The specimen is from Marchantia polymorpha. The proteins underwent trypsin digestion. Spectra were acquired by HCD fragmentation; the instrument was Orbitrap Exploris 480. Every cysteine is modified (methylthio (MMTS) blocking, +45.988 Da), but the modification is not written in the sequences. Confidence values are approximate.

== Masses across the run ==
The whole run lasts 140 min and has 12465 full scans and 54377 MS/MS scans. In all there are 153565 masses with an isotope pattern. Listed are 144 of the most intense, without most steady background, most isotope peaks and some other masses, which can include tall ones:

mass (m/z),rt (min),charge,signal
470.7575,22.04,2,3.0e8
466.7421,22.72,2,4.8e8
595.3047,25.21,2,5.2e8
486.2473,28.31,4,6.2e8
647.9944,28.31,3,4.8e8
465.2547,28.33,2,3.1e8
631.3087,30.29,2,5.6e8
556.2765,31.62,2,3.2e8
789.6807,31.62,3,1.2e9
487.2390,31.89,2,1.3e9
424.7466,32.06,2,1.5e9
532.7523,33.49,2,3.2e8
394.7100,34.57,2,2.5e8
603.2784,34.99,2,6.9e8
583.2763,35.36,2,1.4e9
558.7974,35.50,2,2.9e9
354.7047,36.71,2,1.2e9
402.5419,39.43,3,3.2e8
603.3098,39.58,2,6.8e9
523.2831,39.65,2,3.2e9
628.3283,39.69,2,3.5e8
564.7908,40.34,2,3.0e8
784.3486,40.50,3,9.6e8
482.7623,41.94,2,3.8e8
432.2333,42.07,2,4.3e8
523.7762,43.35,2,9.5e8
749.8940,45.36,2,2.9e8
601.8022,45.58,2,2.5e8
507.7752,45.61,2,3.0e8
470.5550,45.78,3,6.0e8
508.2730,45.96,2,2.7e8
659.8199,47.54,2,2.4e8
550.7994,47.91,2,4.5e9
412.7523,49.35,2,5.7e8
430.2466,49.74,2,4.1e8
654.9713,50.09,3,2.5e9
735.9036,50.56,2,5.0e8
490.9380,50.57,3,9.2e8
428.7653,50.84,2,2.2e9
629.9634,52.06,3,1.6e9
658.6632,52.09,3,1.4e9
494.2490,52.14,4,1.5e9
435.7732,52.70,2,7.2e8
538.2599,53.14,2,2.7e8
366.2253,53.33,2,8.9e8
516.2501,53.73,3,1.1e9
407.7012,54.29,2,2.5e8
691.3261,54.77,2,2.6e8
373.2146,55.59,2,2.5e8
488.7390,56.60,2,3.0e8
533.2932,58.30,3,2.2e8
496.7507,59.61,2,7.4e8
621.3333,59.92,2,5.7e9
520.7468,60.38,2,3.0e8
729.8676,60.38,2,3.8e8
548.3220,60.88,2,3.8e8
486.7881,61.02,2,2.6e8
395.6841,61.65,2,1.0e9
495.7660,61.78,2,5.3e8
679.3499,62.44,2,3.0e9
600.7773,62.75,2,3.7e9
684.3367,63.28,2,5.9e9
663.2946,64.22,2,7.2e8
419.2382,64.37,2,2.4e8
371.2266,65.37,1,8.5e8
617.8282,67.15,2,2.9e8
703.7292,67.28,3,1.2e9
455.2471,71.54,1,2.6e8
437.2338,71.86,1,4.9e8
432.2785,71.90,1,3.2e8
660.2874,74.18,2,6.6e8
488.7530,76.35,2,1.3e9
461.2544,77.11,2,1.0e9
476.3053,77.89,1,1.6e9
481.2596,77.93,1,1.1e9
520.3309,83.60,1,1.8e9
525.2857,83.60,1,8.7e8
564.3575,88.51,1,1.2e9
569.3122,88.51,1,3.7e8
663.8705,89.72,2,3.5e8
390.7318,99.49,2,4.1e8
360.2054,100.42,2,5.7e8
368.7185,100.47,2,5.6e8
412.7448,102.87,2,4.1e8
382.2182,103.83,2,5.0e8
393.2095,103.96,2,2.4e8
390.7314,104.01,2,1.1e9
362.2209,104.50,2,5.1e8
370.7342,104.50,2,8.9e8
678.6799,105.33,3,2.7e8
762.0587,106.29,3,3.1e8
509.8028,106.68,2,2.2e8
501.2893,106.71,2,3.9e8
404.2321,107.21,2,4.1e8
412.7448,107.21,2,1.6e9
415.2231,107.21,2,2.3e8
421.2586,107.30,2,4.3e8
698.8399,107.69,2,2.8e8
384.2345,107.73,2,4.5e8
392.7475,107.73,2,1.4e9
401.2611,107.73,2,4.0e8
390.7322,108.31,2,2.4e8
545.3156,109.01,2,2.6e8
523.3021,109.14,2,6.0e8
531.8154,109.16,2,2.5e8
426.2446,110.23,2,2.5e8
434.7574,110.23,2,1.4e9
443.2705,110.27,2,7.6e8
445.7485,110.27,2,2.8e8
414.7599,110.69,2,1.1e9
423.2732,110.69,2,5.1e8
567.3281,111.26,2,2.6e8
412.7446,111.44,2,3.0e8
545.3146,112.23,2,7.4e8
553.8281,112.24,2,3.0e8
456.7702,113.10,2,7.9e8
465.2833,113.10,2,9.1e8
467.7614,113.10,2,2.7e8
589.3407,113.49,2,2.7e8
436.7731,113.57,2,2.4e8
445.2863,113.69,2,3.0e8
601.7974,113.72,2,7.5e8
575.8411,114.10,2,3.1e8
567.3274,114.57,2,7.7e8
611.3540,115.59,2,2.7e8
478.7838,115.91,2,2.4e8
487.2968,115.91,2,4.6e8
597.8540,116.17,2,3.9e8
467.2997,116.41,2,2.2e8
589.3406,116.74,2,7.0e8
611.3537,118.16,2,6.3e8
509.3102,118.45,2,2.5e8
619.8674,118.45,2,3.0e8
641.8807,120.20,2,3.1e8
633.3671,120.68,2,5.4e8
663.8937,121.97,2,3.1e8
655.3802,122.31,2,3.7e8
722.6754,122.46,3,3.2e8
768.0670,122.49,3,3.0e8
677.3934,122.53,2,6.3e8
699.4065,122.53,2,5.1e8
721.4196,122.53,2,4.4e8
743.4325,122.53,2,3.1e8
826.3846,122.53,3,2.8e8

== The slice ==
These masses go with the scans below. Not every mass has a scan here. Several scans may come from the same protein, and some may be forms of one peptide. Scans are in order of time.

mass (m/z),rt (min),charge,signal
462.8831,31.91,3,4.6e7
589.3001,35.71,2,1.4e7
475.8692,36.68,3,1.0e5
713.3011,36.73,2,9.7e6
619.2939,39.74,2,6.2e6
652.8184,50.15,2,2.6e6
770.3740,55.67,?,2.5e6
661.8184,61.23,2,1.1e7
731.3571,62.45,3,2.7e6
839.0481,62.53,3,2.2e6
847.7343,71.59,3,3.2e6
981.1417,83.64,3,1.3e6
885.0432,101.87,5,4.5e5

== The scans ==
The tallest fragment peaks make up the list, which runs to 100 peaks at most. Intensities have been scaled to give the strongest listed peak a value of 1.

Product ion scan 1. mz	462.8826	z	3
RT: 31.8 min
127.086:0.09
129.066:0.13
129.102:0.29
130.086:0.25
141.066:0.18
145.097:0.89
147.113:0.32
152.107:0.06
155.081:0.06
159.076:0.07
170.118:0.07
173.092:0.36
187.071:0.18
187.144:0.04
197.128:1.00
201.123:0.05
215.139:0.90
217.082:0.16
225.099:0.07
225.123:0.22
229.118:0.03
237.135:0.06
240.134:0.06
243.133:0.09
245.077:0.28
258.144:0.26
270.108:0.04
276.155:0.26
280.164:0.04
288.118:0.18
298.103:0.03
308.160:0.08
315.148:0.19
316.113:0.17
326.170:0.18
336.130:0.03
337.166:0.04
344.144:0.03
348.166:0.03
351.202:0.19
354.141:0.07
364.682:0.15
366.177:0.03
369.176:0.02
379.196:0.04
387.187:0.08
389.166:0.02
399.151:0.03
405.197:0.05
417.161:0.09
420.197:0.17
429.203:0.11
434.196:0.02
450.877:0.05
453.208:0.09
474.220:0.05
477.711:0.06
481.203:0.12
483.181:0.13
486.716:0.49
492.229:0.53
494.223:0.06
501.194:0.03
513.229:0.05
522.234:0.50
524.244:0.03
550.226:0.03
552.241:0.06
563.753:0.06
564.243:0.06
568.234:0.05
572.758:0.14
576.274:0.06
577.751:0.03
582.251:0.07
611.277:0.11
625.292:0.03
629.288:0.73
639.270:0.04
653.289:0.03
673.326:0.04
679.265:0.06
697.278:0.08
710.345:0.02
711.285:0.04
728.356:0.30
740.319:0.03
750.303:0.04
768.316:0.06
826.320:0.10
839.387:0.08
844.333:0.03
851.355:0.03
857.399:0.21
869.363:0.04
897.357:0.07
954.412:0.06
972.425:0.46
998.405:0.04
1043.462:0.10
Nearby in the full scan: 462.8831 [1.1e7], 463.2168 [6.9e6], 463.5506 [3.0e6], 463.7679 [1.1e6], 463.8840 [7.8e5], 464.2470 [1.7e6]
ID: ELTADEVHSEEK
Reliability: high
Peak annotations:
215.139  a2
145.097  TA-CO internal
629.288  y5
492.229  y4
522.234  y9++
486.716  y8++
972.425  y8
173.092  TA internal
147.113  y1
728.356  y6
129.102  y1-H2O
245.077  DE internal
258.144  y2-H2O
276.155  y2
130.086  y1-NH3
225.123  b2-H2O
857.399  y7
315.148  y5++
288.118  TAD internal
326.170  b3-H2O
187.071  AD internal
316.113  ADE internal
420.197  y7-H2O++
217.082  SE internal
364.682  y6++
572.758  y10++
483.181  HSEE internal
481.203  DEVH internal
429.203  y7++
611.277  y5-H2O
1043.462  y9
453.208  EVHS internal
417.161  TADE internal
243.133  b2
387.187  y3-H2O
839.387  y7-H2O
159.076  AD-CO internal
225.099  HS internal
354.141  HSE internal
477.711  y8-H2O++
155.081  TA-H2O internal
237.135  VH internal
954.412  y8-H2O
563.753  y10-H2O++
564.243  y10-NH3++
405.197  y3
201.123  EV-CO internal
513.229  y9-H2O++
474.220  y4-H2O
270.108  TAD-H2O internal
366.177  EVH internal
336.130  HSE-H2O internal
348.166  EVH-H2O internal
344.144  DEV internal
229.118  EV internal
298.103  ADE-H2O internal
710.345  y6-H2O

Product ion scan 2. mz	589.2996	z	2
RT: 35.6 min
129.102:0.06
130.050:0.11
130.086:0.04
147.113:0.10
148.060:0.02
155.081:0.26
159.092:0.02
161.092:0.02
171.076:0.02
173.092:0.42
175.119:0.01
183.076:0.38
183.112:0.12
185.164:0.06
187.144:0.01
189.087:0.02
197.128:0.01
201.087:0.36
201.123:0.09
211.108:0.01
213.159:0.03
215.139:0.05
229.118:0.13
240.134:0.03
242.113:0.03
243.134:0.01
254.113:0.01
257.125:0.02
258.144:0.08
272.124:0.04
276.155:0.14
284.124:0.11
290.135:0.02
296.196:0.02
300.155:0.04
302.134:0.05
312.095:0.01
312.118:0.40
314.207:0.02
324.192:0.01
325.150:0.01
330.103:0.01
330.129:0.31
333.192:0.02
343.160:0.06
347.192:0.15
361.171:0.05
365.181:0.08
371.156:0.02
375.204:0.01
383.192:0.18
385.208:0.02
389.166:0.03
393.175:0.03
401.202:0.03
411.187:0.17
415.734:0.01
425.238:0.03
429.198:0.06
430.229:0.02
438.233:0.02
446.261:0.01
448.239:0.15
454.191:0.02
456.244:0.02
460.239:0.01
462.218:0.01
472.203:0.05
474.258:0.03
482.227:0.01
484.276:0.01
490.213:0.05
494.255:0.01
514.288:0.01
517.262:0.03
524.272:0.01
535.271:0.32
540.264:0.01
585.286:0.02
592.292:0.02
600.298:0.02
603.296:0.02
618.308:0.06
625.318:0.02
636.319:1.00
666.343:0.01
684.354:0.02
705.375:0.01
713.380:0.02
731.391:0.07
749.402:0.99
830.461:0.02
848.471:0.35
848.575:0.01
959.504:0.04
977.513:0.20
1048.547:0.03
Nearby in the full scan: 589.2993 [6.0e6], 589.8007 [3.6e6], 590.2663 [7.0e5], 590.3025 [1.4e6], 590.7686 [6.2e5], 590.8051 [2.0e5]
ID: EAEVITSTAEK
Reliability: high
Peak annotations:
636.319  y6
749.402  y7
173.092  a2
312.118  b3-H2O
183.076  b2-H2O
201.087  b2
848.471  y8
535.271  y5
330.129  b3
977.513  y9
411.187  b4-H2O
448.239  y4
347.192  y3
276.155  y2
229.118  EV internal
147.113  y1
201.123  EV-CO internal
258.144  y2-H2O
731.391  y7-H2O
185.164  VI-CO internal
618.308  y6-H2O
429.198  b4
129.102  y1-H2O
302.134  a3
215.139  IT internal
361.171  TSTA internal
272.124  TST-H2O internal
959.504  y9-H2O
130.086  y1-NH3
300.155  AEV internal
213.159  VI internal
401.202  a4
389.166  STAE internal
1048.547  y10
517.262  y5-H2O
430.229  y4-H2O
290.135  TST internal
171.076  TS-H2O internal
189.087  TS internal
296.196  VIT-H2O internal
161.092  TS-CO internal
830.461  y8-H2O
314.207  VIT internal
625.318  b6-H2O
187.144  IT-CO internal
211.108  EV-H2O internal
524.272  b5-H2O
375.204  y7++
415.734  y8-H2O++
197.128  IT-H2O internal

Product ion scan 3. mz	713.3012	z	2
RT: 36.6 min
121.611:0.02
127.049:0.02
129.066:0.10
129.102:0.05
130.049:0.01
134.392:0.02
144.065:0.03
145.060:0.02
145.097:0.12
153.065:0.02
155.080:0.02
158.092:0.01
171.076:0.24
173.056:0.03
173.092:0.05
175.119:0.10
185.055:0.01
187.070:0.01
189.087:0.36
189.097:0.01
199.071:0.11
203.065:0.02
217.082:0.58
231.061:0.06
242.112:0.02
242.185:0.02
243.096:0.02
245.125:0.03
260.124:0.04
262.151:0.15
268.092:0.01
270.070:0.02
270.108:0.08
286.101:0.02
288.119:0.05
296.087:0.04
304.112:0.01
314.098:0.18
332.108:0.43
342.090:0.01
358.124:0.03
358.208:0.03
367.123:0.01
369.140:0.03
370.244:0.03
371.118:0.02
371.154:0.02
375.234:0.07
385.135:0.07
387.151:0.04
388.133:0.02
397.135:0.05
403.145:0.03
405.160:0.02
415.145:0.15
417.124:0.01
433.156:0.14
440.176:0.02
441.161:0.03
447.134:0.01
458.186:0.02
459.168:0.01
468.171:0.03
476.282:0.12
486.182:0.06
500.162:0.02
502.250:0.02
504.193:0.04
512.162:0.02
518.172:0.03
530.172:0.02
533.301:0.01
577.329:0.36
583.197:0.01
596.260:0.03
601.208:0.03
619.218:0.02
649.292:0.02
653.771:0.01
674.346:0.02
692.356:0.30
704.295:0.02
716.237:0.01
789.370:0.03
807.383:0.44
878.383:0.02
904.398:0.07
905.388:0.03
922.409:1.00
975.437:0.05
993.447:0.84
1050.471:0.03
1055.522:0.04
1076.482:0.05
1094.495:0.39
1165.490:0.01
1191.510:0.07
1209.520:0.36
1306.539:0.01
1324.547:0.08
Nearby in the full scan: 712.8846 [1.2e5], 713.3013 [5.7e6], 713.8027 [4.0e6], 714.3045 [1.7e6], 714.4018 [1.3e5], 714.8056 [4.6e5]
ID: TDDTADDDTTLSR
Reliability: high
Peak annotations:
922.409  y8
993.447  y9
217.082  b2
807.383  y7
332.108  b3
1094.495  y10
577.329  y5
189.087  a2
1209.520  y11
692.356  y6
314.098  b3-H2O
415.145  b4-H2O
262.151  y2
433.156  b4
476.282  y4
145.097  TA-CO internal
199.071  b2-H2O
175.119  y1
270.108  DTA-H2O internal
1324.547  y12
375.234  y3
1191.510  y11-H2O
904.398  y8-H2O
231.061  DD internal
486.182  b5-H2O
173.092  TA internal
975.437  y9-H2O
288.119  DTA internal
1076.482  y10-H2O
504.193  b5
789.370  y7-H2O
596.260  y11-H2O++
905.388  y8-NH3
403.145  DDTA internal
245.125  y2-NH3
601.208  b6-H2O
358.208  y3-NH3
674.346  y6-H2O
155.080  TA-H2O internal
405.160  a4
203.065  DD-CO internal
619.218  b6
704.295  precursor-H2O++
716.237  b7-H2O
304.112  a3
1306.539  y12-H2O
187.070  AD internal
417.124  ADDD internal
158.092  y1-NH3
447.134  DDDT internal
653.771  y12-H2O++

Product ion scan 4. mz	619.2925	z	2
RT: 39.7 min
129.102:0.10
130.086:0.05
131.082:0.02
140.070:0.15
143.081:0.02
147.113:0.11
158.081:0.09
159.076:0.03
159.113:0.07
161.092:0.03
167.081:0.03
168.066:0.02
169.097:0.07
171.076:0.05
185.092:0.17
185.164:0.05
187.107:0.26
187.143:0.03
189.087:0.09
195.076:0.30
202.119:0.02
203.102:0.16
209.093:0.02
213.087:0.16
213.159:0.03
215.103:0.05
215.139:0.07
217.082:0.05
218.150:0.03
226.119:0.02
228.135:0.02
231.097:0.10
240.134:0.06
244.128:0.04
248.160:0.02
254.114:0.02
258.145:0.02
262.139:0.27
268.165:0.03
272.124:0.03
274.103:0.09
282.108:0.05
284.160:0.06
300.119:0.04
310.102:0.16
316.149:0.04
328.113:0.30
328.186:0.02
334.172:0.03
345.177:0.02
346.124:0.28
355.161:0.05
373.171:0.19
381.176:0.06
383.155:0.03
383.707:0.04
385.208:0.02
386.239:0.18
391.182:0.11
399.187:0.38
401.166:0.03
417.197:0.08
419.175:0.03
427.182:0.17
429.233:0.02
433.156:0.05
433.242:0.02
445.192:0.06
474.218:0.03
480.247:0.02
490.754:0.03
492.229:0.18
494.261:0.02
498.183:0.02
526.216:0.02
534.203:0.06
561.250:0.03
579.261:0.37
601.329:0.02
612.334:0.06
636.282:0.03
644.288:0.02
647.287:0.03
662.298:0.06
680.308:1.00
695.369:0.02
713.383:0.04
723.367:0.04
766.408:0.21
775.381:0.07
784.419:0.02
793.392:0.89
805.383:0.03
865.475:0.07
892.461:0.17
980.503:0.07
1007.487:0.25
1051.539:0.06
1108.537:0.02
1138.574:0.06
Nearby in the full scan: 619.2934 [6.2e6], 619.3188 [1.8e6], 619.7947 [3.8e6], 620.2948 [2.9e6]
ID: ETDVITSTEDK
Reliability: high
Peak annotations:
680.308  y6
793.392  y7
579.261  y5
328.113  b3-H2O
346.124  b3
262.139  y2
187.107  DV-CO internal
1007.487  y9
373.171  y3-H2O
492.229  y4
427.182  b4-H2O
892.461  y8
203.102  a2
213.087  b2-H2O
147.113  y1
391.182  y3
231.097  b2
129.102  y1-H2O
189.087  TS internal
417.197  a4
775.381  y7-H2O
215.139  IT internal
662.298  y6-H2O
445.192  b4
215.103  DV internal
185.164  VI-CO internal
433.156  STED internal
171.076  TS-H2O internal
130.086  y1-NH3
217.082  TD internal
316.149  TDV internal
244.128  y2-H2O
561.250  y5-H2O
187.143  IT-CO internal
419.175  TSTE internal
474.218  y4-H2O
213.159  VI internal
161.092  TS-CO internal
429.233  TDVI internal
1108.537  y10
328.186  DVI internal

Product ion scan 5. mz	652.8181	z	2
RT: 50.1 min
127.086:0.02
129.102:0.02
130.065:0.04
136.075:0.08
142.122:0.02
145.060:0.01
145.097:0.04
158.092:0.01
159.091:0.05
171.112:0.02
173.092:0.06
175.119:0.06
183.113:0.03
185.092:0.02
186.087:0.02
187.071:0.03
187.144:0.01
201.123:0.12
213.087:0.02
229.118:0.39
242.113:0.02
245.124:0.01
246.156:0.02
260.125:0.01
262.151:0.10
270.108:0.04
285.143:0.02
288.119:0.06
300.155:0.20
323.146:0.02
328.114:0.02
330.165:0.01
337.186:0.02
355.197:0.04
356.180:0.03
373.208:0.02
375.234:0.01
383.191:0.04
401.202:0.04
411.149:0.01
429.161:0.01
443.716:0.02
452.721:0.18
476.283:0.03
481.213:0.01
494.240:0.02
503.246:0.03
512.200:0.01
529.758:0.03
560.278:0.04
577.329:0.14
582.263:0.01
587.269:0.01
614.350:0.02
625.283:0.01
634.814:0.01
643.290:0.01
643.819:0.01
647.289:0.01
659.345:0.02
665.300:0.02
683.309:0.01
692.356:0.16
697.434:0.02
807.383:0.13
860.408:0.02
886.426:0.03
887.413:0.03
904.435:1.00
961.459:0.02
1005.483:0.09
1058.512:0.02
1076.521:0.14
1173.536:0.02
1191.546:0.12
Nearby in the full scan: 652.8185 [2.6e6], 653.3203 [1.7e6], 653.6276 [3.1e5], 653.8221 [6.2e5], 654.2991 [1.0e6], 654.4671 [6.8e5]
ID: IDATPDDTTLSR
Reliability: high
Peak annotations:
904.435  y8
229.118  b2
300.155  b3
452.721  y8++
692.356  y6
577.329  y5
1076.521  y10
807.383  y7
201.123  a2
1191.546  y11
262.151  y2
1005.483  y9
175.119  y1
173.092  AT internal
288.119  DAT internal
401.202  b4
270.108  DAT-H2O internal
145.097  AT-CO internal
383.191  b4-H2O
503.246  y9++
187.071  DA internal
886.426  y8-H2O
887.413  y8-NH3
529.758  y10-H2O++
476.283  y4
328.114  PDD internal
1058.512  y10-H2O
443.716  y8-H2O++
1173.536  y11-H2O
373.208  a4
494.240  y9-H2O++
213.087  PD internal
185.092  PD-CO internal
158.092  y1-NH3
375.234  y3
429.161  TPDD internal
587.269  y11-H2O++
245.124  y2-NH3
643.290  PDDTTL internal
643.819  precursor-H2O++

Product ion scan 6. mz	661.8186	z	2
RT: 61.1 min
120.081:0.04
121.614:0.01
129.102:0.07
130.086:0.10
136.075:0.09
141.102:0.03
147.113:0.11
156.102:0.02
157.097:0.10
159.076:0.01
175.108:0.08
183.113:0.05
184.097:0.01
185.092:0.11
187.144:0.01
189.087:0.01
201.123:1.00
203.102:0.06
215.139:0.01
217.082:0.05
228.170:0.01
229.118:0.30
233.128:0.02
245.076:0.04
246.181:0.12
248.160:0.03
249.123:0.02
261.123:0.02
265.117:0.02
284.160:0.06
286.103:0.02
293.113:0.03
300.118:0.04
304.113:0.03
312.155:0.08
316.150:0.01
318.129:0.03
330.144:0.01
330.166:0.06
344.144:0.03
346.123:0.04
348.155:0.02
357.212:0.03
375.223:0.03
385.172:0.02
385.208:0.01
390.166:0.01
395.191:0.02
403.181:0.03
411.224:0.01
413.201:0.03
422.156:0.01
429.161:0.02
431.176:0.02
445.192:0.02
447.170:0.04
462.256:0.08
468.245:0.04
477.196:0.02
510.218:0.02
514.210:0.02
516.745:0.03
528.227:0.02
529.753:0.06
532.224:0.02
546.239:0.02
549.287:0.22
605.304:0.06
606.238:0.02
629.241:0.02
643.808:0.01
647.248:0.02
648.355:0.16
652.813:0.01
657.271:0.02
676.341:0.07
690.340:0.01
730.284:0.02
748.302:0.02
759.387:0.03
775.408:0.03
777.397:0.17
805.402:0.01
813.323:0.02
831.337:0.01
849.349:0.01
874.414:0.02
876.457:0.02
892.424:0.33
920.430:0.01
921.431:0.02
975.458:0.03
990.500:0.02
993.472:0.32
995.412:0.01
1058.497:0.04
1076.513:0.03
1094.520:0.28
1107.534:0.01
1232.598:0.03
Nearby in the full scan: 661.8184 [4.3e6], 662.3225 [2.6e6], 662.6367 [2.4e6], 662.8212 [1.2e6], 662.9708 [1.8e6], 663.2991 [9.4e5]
ID: DLTTDEVSSEVK
Reliability: high
Peak annotations:
201.123  a2
892.424  y8
993.472  y9
229.118  b2
1094.520  y10
549.287  y5
777.397  y7
648.355  y6
246.181  y2
147.113  y1
130.086  y1-NH3
462.256  y4
175.108  TT-CO internal
312.155  b3-H2O
129.102  y1-H2O
330.166  b3
203.102  TT internal
217.082  TD internal
245.076  DE internal
447.170  TTDE internal
346.123  TDE internal
300.118  TTD-H2O internal
413.201  b4-H2O
304.113  SSE internal
403.181  EVSS internal
975.458  y9-H2O
318.129  TTD internal
1076.513  y10-H2O
375.223  y3
344.144  DEV internal
357.212  y3-H2O
759.387  y7-H2O
546.239  b5
528.227  b5-H2O
445.192  TDEV internal
874.414  y8-H2O
286.103  SSE-H2O internal
657.271  b6-H2O
431.176  DEVS internal
187.144  LT-CO internal
316.150  EVS internal
189.087  TD-CO internal
228.170  y2-H2O
215.139  LT internal
652.813  precursor-H2O++
Another precursor seems to contribute: SPYEEFGGGANTVAHGYTK/3 at m/z 662.30, with b2 185.092, y2 248.160, b3 348.155, y3 411.224, y4 468.245, b4 477.196, y5 605.304, b5 606.238, y6 676.341, y7 775.408, y8 876.457, y9 990.500, b10 995.412, y13 1232.598

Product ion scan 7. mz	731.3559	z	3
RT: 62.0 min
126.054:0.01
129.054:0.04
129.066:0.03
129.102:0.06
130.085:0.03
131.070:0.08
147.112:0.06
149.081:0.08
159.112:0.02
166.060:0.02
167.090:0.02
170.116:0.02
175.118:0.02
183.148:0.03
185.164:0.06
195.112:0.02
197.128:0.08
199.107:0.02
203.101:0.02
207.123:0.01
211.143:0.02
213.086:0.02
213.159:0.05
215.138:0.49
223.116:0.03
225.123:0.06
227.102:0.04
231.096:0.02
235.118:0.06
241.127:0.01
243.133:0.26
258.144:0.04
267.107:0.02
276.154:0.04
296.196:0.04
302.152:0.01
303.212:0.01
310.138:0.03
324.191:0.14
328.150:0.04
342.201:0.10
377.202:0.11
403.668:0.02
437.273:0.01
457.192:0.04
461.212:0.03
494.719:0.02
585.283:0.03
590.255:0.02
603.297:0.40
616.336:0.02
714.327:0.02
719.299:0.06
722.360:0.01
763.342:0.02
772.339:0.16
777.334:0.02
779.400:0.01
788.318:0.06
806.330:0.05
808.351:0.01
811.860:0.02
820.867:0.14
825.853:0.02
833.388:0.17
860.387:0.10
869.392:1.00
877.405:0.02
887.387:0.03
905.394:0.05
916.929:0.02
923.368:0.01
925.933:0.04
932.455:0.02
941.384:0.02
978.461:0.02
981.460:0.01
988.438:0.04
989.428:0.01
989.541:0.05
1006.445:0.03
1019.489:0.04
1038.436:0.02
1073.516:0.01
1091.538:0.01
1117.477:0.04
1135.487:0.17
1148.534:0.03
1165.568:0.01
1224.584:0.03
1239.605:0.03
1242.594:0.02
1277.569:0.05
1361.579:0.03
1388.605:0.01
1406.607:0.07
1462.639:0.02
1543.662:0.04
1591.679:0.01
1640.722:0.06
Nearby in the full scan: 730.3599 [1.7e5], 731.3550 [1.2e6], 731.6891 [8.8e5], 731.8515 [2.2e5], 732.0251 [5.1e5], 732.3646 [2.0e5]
ID: EIVLPPHEEESVTEPETEK
Reliability: high
Peak annotations:
869.392  y15++
215.138  a2
603.297  y5
243.133  b2
833.388  y7
772.339  y13++
324.191  b3-H2O
820.867  y14++
377.202  y3
342.201  b3
860.387  y15-H2O++
1406.607  y12
225.123  b2-H2O
185.164  IV-CO internal
719.299  PPHEEE internal
147.112  y1
1640.722  y14
129.102  y1-H2O
235.118  PH internal
213.159  IV internal
1277.569  y11
1019.489  y9
227.102  EP internal
1543.662  y13
328.150  TEP internal
457.192  TEPE internal
258.144  y2-H2O
276.154  y2
925.933  y16++
1148.534  y10
585.283  y5-H2O
310.138  TEP-H2O internal
461.212  PPHE internal
183.148  LP-CO internal
130.085  y1-NH3
267.107  HE internal
590.255  PPHEE internal
714.327  y6-H2O
932.455  y8
811.860  y14-H2O++
231.096  TE internal
211.143  LP internal
203.101  TE-CO internal
213.086  TE-H2O internal
1242.594  b11-H2O
916.929  y16-H2O++
199.107  EP-CO internal
195.112  PP internal
302.152  y5++
1388.605  y12-H2O
207.123  PH-CO internal
437.273  b4-H2O

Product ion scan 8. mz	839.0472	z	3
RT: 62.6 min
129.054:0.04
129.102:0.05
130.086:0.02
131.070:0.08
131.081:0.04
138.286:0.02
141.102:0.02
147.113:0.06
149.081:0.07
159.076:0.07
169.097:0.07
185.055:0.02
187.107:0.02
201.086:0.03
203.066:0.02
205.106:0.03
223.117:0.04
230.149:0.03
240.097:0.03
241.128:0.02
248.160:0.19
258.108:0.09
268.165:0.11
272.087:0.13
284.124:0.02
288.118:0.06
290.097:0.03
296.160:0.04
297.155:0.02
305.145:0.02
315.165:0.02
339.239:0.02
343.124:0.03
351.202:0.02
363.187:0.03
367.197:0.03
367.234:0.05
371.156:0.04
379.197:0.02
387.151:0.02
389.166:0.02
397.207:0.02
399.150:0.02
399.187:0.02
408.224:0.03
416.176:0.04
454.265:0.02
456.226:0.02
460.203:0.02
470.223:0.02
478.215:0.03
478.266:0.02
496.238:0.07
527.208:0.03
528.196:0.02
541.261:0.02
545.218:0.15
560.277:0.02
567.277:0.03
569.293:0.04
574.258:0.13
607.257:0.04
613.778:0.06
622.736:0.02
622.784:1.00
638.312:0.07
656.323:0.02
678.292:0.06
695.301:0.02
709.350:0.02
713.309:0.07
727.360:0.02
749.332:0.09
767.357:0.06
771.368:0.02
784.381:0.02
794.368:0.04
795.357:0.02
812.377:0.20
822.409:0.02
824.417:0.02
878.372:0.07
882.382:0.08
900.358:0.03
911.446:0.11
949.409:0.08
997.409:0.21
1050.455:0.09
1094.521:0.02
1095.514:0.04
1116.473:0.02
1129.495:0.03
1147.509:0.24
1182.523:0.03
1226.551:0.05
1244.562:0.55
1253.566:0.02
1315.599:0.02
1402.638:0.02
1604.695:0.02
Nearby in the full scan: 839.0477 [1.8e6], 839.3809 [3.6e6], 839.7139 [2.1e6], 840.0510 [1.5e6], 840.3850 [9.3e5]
ID: SAEQEPAVVSDSAPPTAEAAEDDTK
Reliability: high
Peak annotations:
622.784  y12++
1244.562  y12
1147.509  y11
812.377  b8
248.160  y2
545.218  b5
272.087  SDS-H2O internal
574.258  y11++
268.165  PAV internal
911.446  b9
749.332  y7
1050.455  y10
258.108  EQ internal
949.409  y9
159.076  b2
169.097  PA internal
713.309  b7
878.372  y8
496.238  PPTAE internal
613.778  y12-H2O++
678.292  y6
147.113  y1
288.118  b3
1226.551  y12-H2O
367.234  PAVV internal
129.102  y1-H2O
569.293  PAVVSD internal
416.176  b4
607.257  y5
131.081  a2
371.156  DSAP internal
794.368  b8-H2O
296.160  PPT internal
567.277  PPTAEA internal
363.187  y3
527.208  b5-H2O
478.215  y4
1129.495  y11-H2O
240.097  EQ-H2O internal
201.086  AE internal
290.097  SDS internal
1182.523  b12-H2O
230.149  y2-H2O
367.197  APPT internal
1604.695  y16
1315.599  y13
130.086  y1-NH3
399.150  b4-NH3
387.151  EQE internal
203.066  SD internal
399.187  PTAE internal
528.196  b5-NH3
784.381  a8
397.207  EPAV internal
185.055  SD-H2O internal
470.223  PTAEA internal
141.102  PA-CO internal
795.357  b8-NH3
541.261  PTAEAA internal
695.301  b7-H2O
1253.566  b13-H2O
187.107  VS internal
454.265  PAVVS internal
1402.638  y14
460.203  y4-H2O
389.166  VSDS internal

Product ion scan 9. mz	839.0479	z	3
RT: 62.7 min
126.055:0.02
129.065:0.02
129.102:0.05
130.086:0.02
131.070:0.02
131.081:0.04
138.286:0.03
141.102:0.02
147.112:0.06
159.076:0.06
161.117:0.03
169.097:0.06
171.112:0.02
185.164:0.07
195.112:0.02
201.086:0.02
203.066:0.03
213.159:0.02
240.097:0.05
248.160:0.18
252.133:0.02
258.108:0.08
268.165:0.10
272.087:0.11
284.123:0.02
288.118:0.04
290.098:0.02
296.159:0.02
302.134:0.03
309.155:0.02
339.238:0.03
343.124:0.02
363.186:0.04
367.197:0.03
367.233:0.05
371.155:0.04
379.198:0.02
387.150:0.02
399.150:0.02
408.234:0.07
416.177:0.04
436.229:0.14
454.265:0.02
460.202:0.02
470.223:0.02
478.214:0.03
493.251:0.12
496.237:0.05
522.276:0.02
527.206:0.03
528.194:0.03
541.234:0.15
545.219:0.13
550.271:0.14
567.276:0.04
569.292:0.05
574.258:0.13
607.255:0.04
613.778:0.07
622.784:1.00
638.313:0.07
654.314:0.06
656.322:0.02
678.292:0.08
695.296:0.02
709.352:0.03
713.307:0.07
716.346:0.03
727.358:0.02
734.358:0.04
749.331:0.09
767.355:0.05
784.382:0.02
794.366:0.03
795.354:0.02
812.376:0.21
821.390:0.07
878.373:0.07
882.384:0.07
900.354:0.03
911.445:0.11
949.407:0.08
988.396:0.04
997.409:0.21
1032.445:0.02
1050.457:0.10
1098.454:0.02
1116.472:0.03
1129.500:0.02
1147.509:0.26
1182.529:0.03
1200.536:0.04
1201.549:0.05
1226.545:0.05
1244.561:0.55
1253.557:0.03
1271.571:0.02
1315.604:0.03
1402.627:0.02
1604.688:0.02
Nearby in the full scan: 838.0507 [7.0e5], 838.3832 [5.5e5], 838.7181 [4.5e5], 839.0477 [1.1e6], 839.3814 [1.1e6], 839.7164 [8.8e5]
Same precursor as scan 8 and at about the same time. Recurring here: scan 8's y10, y11, y11++, y12, y12++, y13, y14 and y16.
ID: SAEQEPAVVSDSAPPTAEAAEDDTK
Reliability: high
Peak annotations:
622.784  y12++
1244.561  y12
1147.509  y11
812.376  b8
248.160  y2
545.219  b5
574.258  y11++
911.445  b9
272.087  SDS-H2O internal
268.165  PAV internal
1050.457  y10
749.331  y7
949.407  y9
258.108  EQ internal
678.292  y6
713.307  b7
878.373  y8
613.778  y12-H2O++
169.097  PA internal
147.112  y1
159.076  b2
496.237  PPTAE internal
129.102  y1-H2O
569.292  PAVVSD internal
240.097  EQ-H2O internal
1226.545  y12-H2O
367.233  PAVV internal
1201.549  b12 isotope
288.118  b3
131.081  a2
416.177  b4
567.276  PPTAEA internal
371.155  DSAP internal
363.186  y3
607.255  y5
1200.536  b12
478.214  y4
203.066  SD internal
794.366  b8-H2O
1315.604  y13
528.194  b5-NH3
527.206  b5-H2O
302.134  VSD internal
1182.529  b12-H2O
367.197  APPT internal
1253.557  b13-H2O
201.086  AE internal
1271.571  b13
784.382  a8
470.223  PTAEA internal
387.150  EQE internal
296.159  PPT internal
1129.500  y11-H2O
1402.627  y14
795.354  b8-NH3
1604.688  y16
130.086  y1-NH3
399.150  b4-NH3
284.123  VSD-H2O internal
290.098  SDS internal
171.112  AV internal
1032.445  y10-H2O
454.265  PAVVS internal
195.112  PP internal
141.102  PA-CO internal
460.202  y4-H2O
695.296  b7-H2O

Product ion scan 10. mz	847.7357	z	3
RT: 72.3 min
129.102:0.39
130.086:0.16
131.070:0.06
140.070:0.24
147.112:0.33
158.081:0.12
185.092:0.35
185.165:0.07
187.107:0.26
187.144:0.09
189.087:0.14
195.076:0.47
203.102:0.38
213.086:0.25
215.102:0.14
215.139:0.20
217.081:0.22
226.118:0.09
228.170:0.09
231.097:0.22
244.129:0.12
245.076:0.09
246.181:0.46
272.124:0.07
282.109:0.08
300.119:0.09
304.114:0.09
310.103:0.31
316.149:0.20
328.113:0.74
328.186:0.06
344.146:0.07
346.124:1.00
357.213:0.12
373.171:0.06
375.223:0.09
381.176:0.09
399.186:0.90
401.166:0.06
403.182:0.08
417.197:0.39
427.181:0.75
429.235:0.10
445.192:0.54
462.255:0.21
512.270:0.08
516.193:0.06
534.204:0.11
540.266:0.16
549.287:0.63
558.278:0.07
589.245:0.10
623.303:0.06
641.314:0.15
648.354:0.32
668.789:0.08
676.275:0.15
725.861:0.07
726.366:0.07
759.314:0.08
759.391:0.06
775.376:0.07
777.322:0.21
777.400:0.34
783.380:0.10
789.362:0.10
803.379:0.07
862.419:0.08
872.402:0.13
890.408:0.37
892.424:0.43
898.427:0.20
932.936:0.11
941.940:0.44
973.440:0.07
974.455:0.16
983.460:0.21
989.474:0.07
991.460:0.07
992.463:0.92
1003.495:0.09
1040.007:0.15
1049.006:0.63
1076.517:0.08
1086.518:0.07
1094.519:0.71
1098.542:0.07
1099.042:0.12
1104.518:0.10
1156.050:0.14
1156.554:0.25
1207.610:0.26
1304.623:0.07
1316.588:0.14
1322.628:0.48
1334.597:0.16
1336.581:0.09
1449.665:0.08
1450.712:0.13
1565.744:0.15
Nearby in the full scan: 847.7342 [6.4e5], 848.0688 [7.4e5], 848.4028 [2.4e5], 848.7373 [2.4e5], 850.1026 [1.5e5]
Relative to scan 6, the neutral mass is about 1218.56 Da heavier. Shared peaks include that scan's y2, y3, y4, y5, y6, y7, y8 and y10.
ID: ETDVITSTEDKDLTTDEVSSEVK
Reliability: high
Peak annotations:
346.124  b3
992.463  y18++
427.181  b4-H2O
328.113  b3-H2O
1094.519  y10
1049.006  y19++
549.287  y5
445.192  b4
1322.628  y12
246.181  y2
941.940  y17++
892.424  y8
129.102  y1-H2O
417.197  a4
203.102  a2
777.400  y7
147.112  y1
648.354  y6
1207.610  y11
187.107  VS internal
213.086  b2-H2O
1156.554  y21++ isotope
231.097  b2
217.081  TD internal
462.255  y4
983.460  y18-H2O++
215.139  IT internal
898.427  y16++
316.149  TDV internal
130.086  y1-NH3
1334.597  b12
540.266  b5-H2O
1040.007  y19-H2O++
1565.744  y14
641.314  b6-H2O
189.087  TS internal
1316.588  b12-H2O
215.102  DV internal
1156.050  y21++
1450.712  y13
1099.042  y20++ isotope
244.129  DK internal
357.213  y3-H2O
932.936  y17-H2O++
783.380  y14++
429.235  TDVI internal
228.170  y2-H2O
304.114  SSE internal
187.144  IT-CO internal
375.223  y3
245.076  ED internal
1076.517  y10-H2O
403.182  EVSS internal
1098.542  y20++
558.278  b5
726.366  y13++ isotope
725.861  y13++
344.146  DEV internal
1304.623  y12-H2O
373.171  EDK internal
759.391  y7-H2O
328.186  DVI internal

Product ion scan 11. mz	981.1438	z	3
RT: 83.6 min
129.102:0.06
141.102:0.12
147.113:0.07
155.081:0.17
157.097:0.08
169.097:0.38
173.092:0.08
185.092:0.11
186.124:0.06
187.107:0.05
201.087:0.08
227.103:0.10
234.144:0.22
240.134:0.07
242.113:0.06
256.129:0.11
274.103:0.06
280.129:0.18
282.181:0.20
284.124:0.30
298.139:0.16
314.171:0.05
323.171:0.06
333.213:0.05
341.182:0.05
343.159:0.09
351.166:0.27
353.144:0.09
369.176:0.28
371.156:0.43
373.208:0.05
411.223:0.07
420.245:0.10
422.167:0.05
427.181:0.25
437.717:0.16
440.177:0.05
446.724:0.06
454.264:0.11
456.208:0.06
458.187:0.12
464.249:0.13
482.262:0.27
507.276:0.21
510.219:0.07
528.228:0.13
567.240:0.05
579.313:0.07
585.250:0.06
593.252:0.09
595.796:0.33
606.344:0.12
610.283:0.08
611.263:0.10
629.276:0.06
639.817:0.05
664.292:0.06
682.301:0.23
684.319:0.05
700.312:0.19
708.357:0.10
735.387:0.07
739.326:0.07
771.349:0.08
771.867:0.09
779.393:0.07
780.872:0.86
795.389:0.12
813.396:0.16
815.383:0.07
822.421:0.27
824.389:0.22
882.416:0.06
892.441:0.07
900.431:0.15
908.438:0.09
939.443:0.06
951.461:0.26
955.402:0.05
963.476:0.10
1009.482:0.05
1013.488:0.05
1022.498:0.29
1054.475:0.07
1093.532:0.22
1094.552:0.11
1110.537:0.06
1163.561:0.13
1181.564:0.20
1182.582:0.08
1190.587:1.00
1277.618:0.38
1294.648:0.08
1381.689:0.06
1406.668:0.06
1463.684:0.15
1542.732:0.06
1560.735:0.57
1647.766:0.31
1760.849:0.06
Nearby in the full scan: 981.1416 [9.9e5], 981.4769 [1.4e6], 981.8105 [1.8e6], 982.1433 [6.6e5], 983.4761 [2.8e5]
ID: EAPALPEAETTAISPGESPAAESEVSSVSK
Reliability: high
Peak annotations:
1190.587  y12
780.872  y16++
1560.735  y16
371.156  SPGE internal
1277.618  y13
169.097  AP internal
595.796  y12++
1647.766  y17
284.124  PGE internal
1022.498  y10
369.176  b4
482.262  b5
351.166  b4-H2O
822.421  y8
951.461  y9
427.181  PEAE internal
824.389  y17++
234.144  y2
1093.532  y11
507.276  y5
282.181  PAL internal
1181.564  b12
280.129  b3-H2O
155.081  PG internal
298.139  b3
1463.684  y15
1163.561  b12-H2O
528.228  PEAET internal
464.249  b5-H2O
606.344  y6
141.102  AP-CO internal
185.092  SP internal
454.264  a5
256.129  SPA internal
420.245  y4
227.103  PE internal
708.357  b7
908.438  b9
771.867  y16-H2O++
1294.648  b13
157.097  SP-CO internal
173.092  a2
201.087  b2
579.313  b6
735.387  y7
815.383  y17-H2O++
779.393  b8
147.113  y1
240.134  APA internal
411.223  ALPE internal
585.250  PAAESE internal
129.102  y1-H2O
456.208  PAAES internal
1542.732  y16-H2O
1110.537  b11
629.276  PEAETT internal
1406.668  y14
242.113  SPG internal
274.103  GES internal
1760.849  y18
1381.689  b14
333.213  y3
1009.482  b10
373.208  TAIS internal
341.182  a4
187.107  VS internal

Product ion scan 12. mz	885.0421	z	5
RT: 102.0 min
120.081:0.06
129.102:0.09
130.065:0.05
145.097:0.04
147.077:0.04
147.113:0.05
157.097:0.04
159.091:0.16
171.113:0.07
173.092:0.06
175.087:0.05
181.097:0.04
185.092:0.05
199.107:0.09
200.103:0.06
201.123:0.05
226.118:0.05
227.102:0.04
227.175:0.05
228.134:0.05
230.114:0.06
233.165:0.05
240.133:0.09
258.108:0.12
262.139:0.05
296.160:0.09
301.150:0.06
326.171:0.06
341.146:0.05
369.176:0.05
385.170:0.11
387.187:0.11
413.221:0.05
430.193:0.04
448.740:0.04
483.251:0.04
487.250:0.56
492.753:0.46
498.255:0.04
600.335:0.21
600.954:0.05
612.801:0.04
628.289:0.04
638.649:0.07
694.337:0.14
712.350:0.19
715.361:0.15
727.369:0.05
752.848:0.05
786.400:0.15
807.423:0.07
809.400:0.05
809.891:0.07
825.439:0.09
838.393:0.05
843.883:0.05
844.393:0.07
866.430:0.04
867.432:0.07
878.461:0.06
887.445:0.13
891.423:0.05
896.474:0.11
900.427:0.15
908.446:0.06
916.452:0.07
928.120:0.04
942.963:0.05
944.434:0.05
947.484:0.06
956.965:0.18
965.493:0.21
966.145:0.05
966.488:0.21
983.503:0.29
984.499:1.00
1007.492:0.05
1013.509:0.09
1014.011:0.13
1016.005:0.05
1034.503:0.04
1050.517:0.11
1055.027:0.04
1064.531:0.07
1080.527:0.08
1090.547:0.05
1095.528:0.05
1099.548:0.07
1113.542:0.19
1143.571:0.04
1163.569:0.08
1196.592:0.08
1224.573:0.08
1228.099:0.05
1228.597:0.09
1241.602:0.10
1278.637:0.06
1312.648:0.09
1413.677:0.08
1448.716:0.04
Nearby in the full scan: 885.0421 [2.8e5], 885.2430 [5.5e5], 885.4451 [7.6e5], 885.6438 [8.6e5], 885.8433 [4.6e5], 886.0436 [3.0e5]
ID: EKEPEVIASPPTPPEQHDEKDTVDILLTAQEPTADLPQDK
Reliability: high
Peak annotations:
984.499  y9
487.250  y4
492.753  y9++
983.503  b9
966.488  b9-H2O isotope
600.335  y5
965.493  b9-H2O
712.350  b6
1113.542  y10
786.400  y7
715.361  y6
694.337  b6-H2O
887.445  y8
258.108  EQ internal
387.187  b3
385.170  PTAD internal
896.474  b8
1241.602  y11
296.160  PPT internal
240.133  b2-H2O
129.102  y1-H2O
825.439  b7
199.107  PT internal
1312.648  y12
1413.677  y13
1224.573  y11-NH3
171.113  PT-CO internal
807.423  b7-H2O
326.171  PEV internal
301.150  TAQ internal
878.461  b8-H2O
173.092  TA internal
200.103  AQ internal
230.114  EQ-CO internal
413.221  b7++
262.139  y2
147.113  y1
201.123  TV internal
369.176  b3-H2O
226.118  PQ internal
341.146  PQD internal
1095.528  y10-H2O
185.092  b3-H2O++
227.175  IL internal
227.102  EP internal
928.120  b25+++
483.251  b9-H2O++
498.255  PTADL internal
145.097  TA-CO internal
448.740  b8++
181.097  PT-H2O internal
430.193  TAQE internal

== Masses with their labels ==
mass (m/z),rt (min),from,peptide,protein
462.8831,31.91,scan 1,ELTADEVHSEEK,Uncharacterized protein (A0A2R6WKH0)
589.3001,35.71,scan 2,EAEVITSTAEK,Uncharacterized protein (A0A2R6WKH0)
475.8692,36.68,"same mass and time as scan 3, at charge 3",TDDTADDDTTLSR,Uncharacterized protein (A0A2R6WKH0)
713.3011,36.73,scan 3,TDDTADDDTTLSR,Uncharacterized protein (A0A2R6WKH0)
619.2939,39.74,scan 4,ETDVITSTEDK,Uncharacterized protein (A0A2R6WKH0)
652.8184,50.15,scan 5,IDATPDDTTLSR,Uncharacterized protein (A0A2R6WKH0)
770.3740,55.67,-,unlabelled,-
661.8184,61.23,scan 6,DLTTDEVSSEVK,Uncharacterized protein (A0A2R6WKH0)
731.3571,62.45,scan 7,EIVLPPHEEESVTEPETEK,Uncharacterized protein (A0A2R6WKH0)
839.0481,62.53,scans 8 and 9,SAEQEPAVVSDSAPPTAEAAEDDTK,Uncharacterized protein (A0A2R6WKH0)
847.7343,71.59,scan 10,ETDVITSTEDKDLTTDEVSSEVK,Uncharacterized protein (A0A2R6WKH0)
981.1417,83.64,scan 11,EAPALPEAETTAISPGESPAAESEVSSVSK,Uncharacterized protein (A0A2R6WKH0)
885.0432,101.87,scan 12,EKEPEVIASPPTPPEQHDEKDTVDILLTAQEPTADLPQDK,Uncharacterized protein (A0A2R6WKH0)

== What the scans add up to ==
- Scans 1, 2, 3, 4, 5, 6, 7, 8, 9, 10, 11 and 12: 11 peptides of Uncharacterized protein (MARPO_0081s0068, A0A2R6WKH0). These scans cover residues 2386-2397, 2486-2578, 2587-2643 and 2713-2735 of its 9934 residues.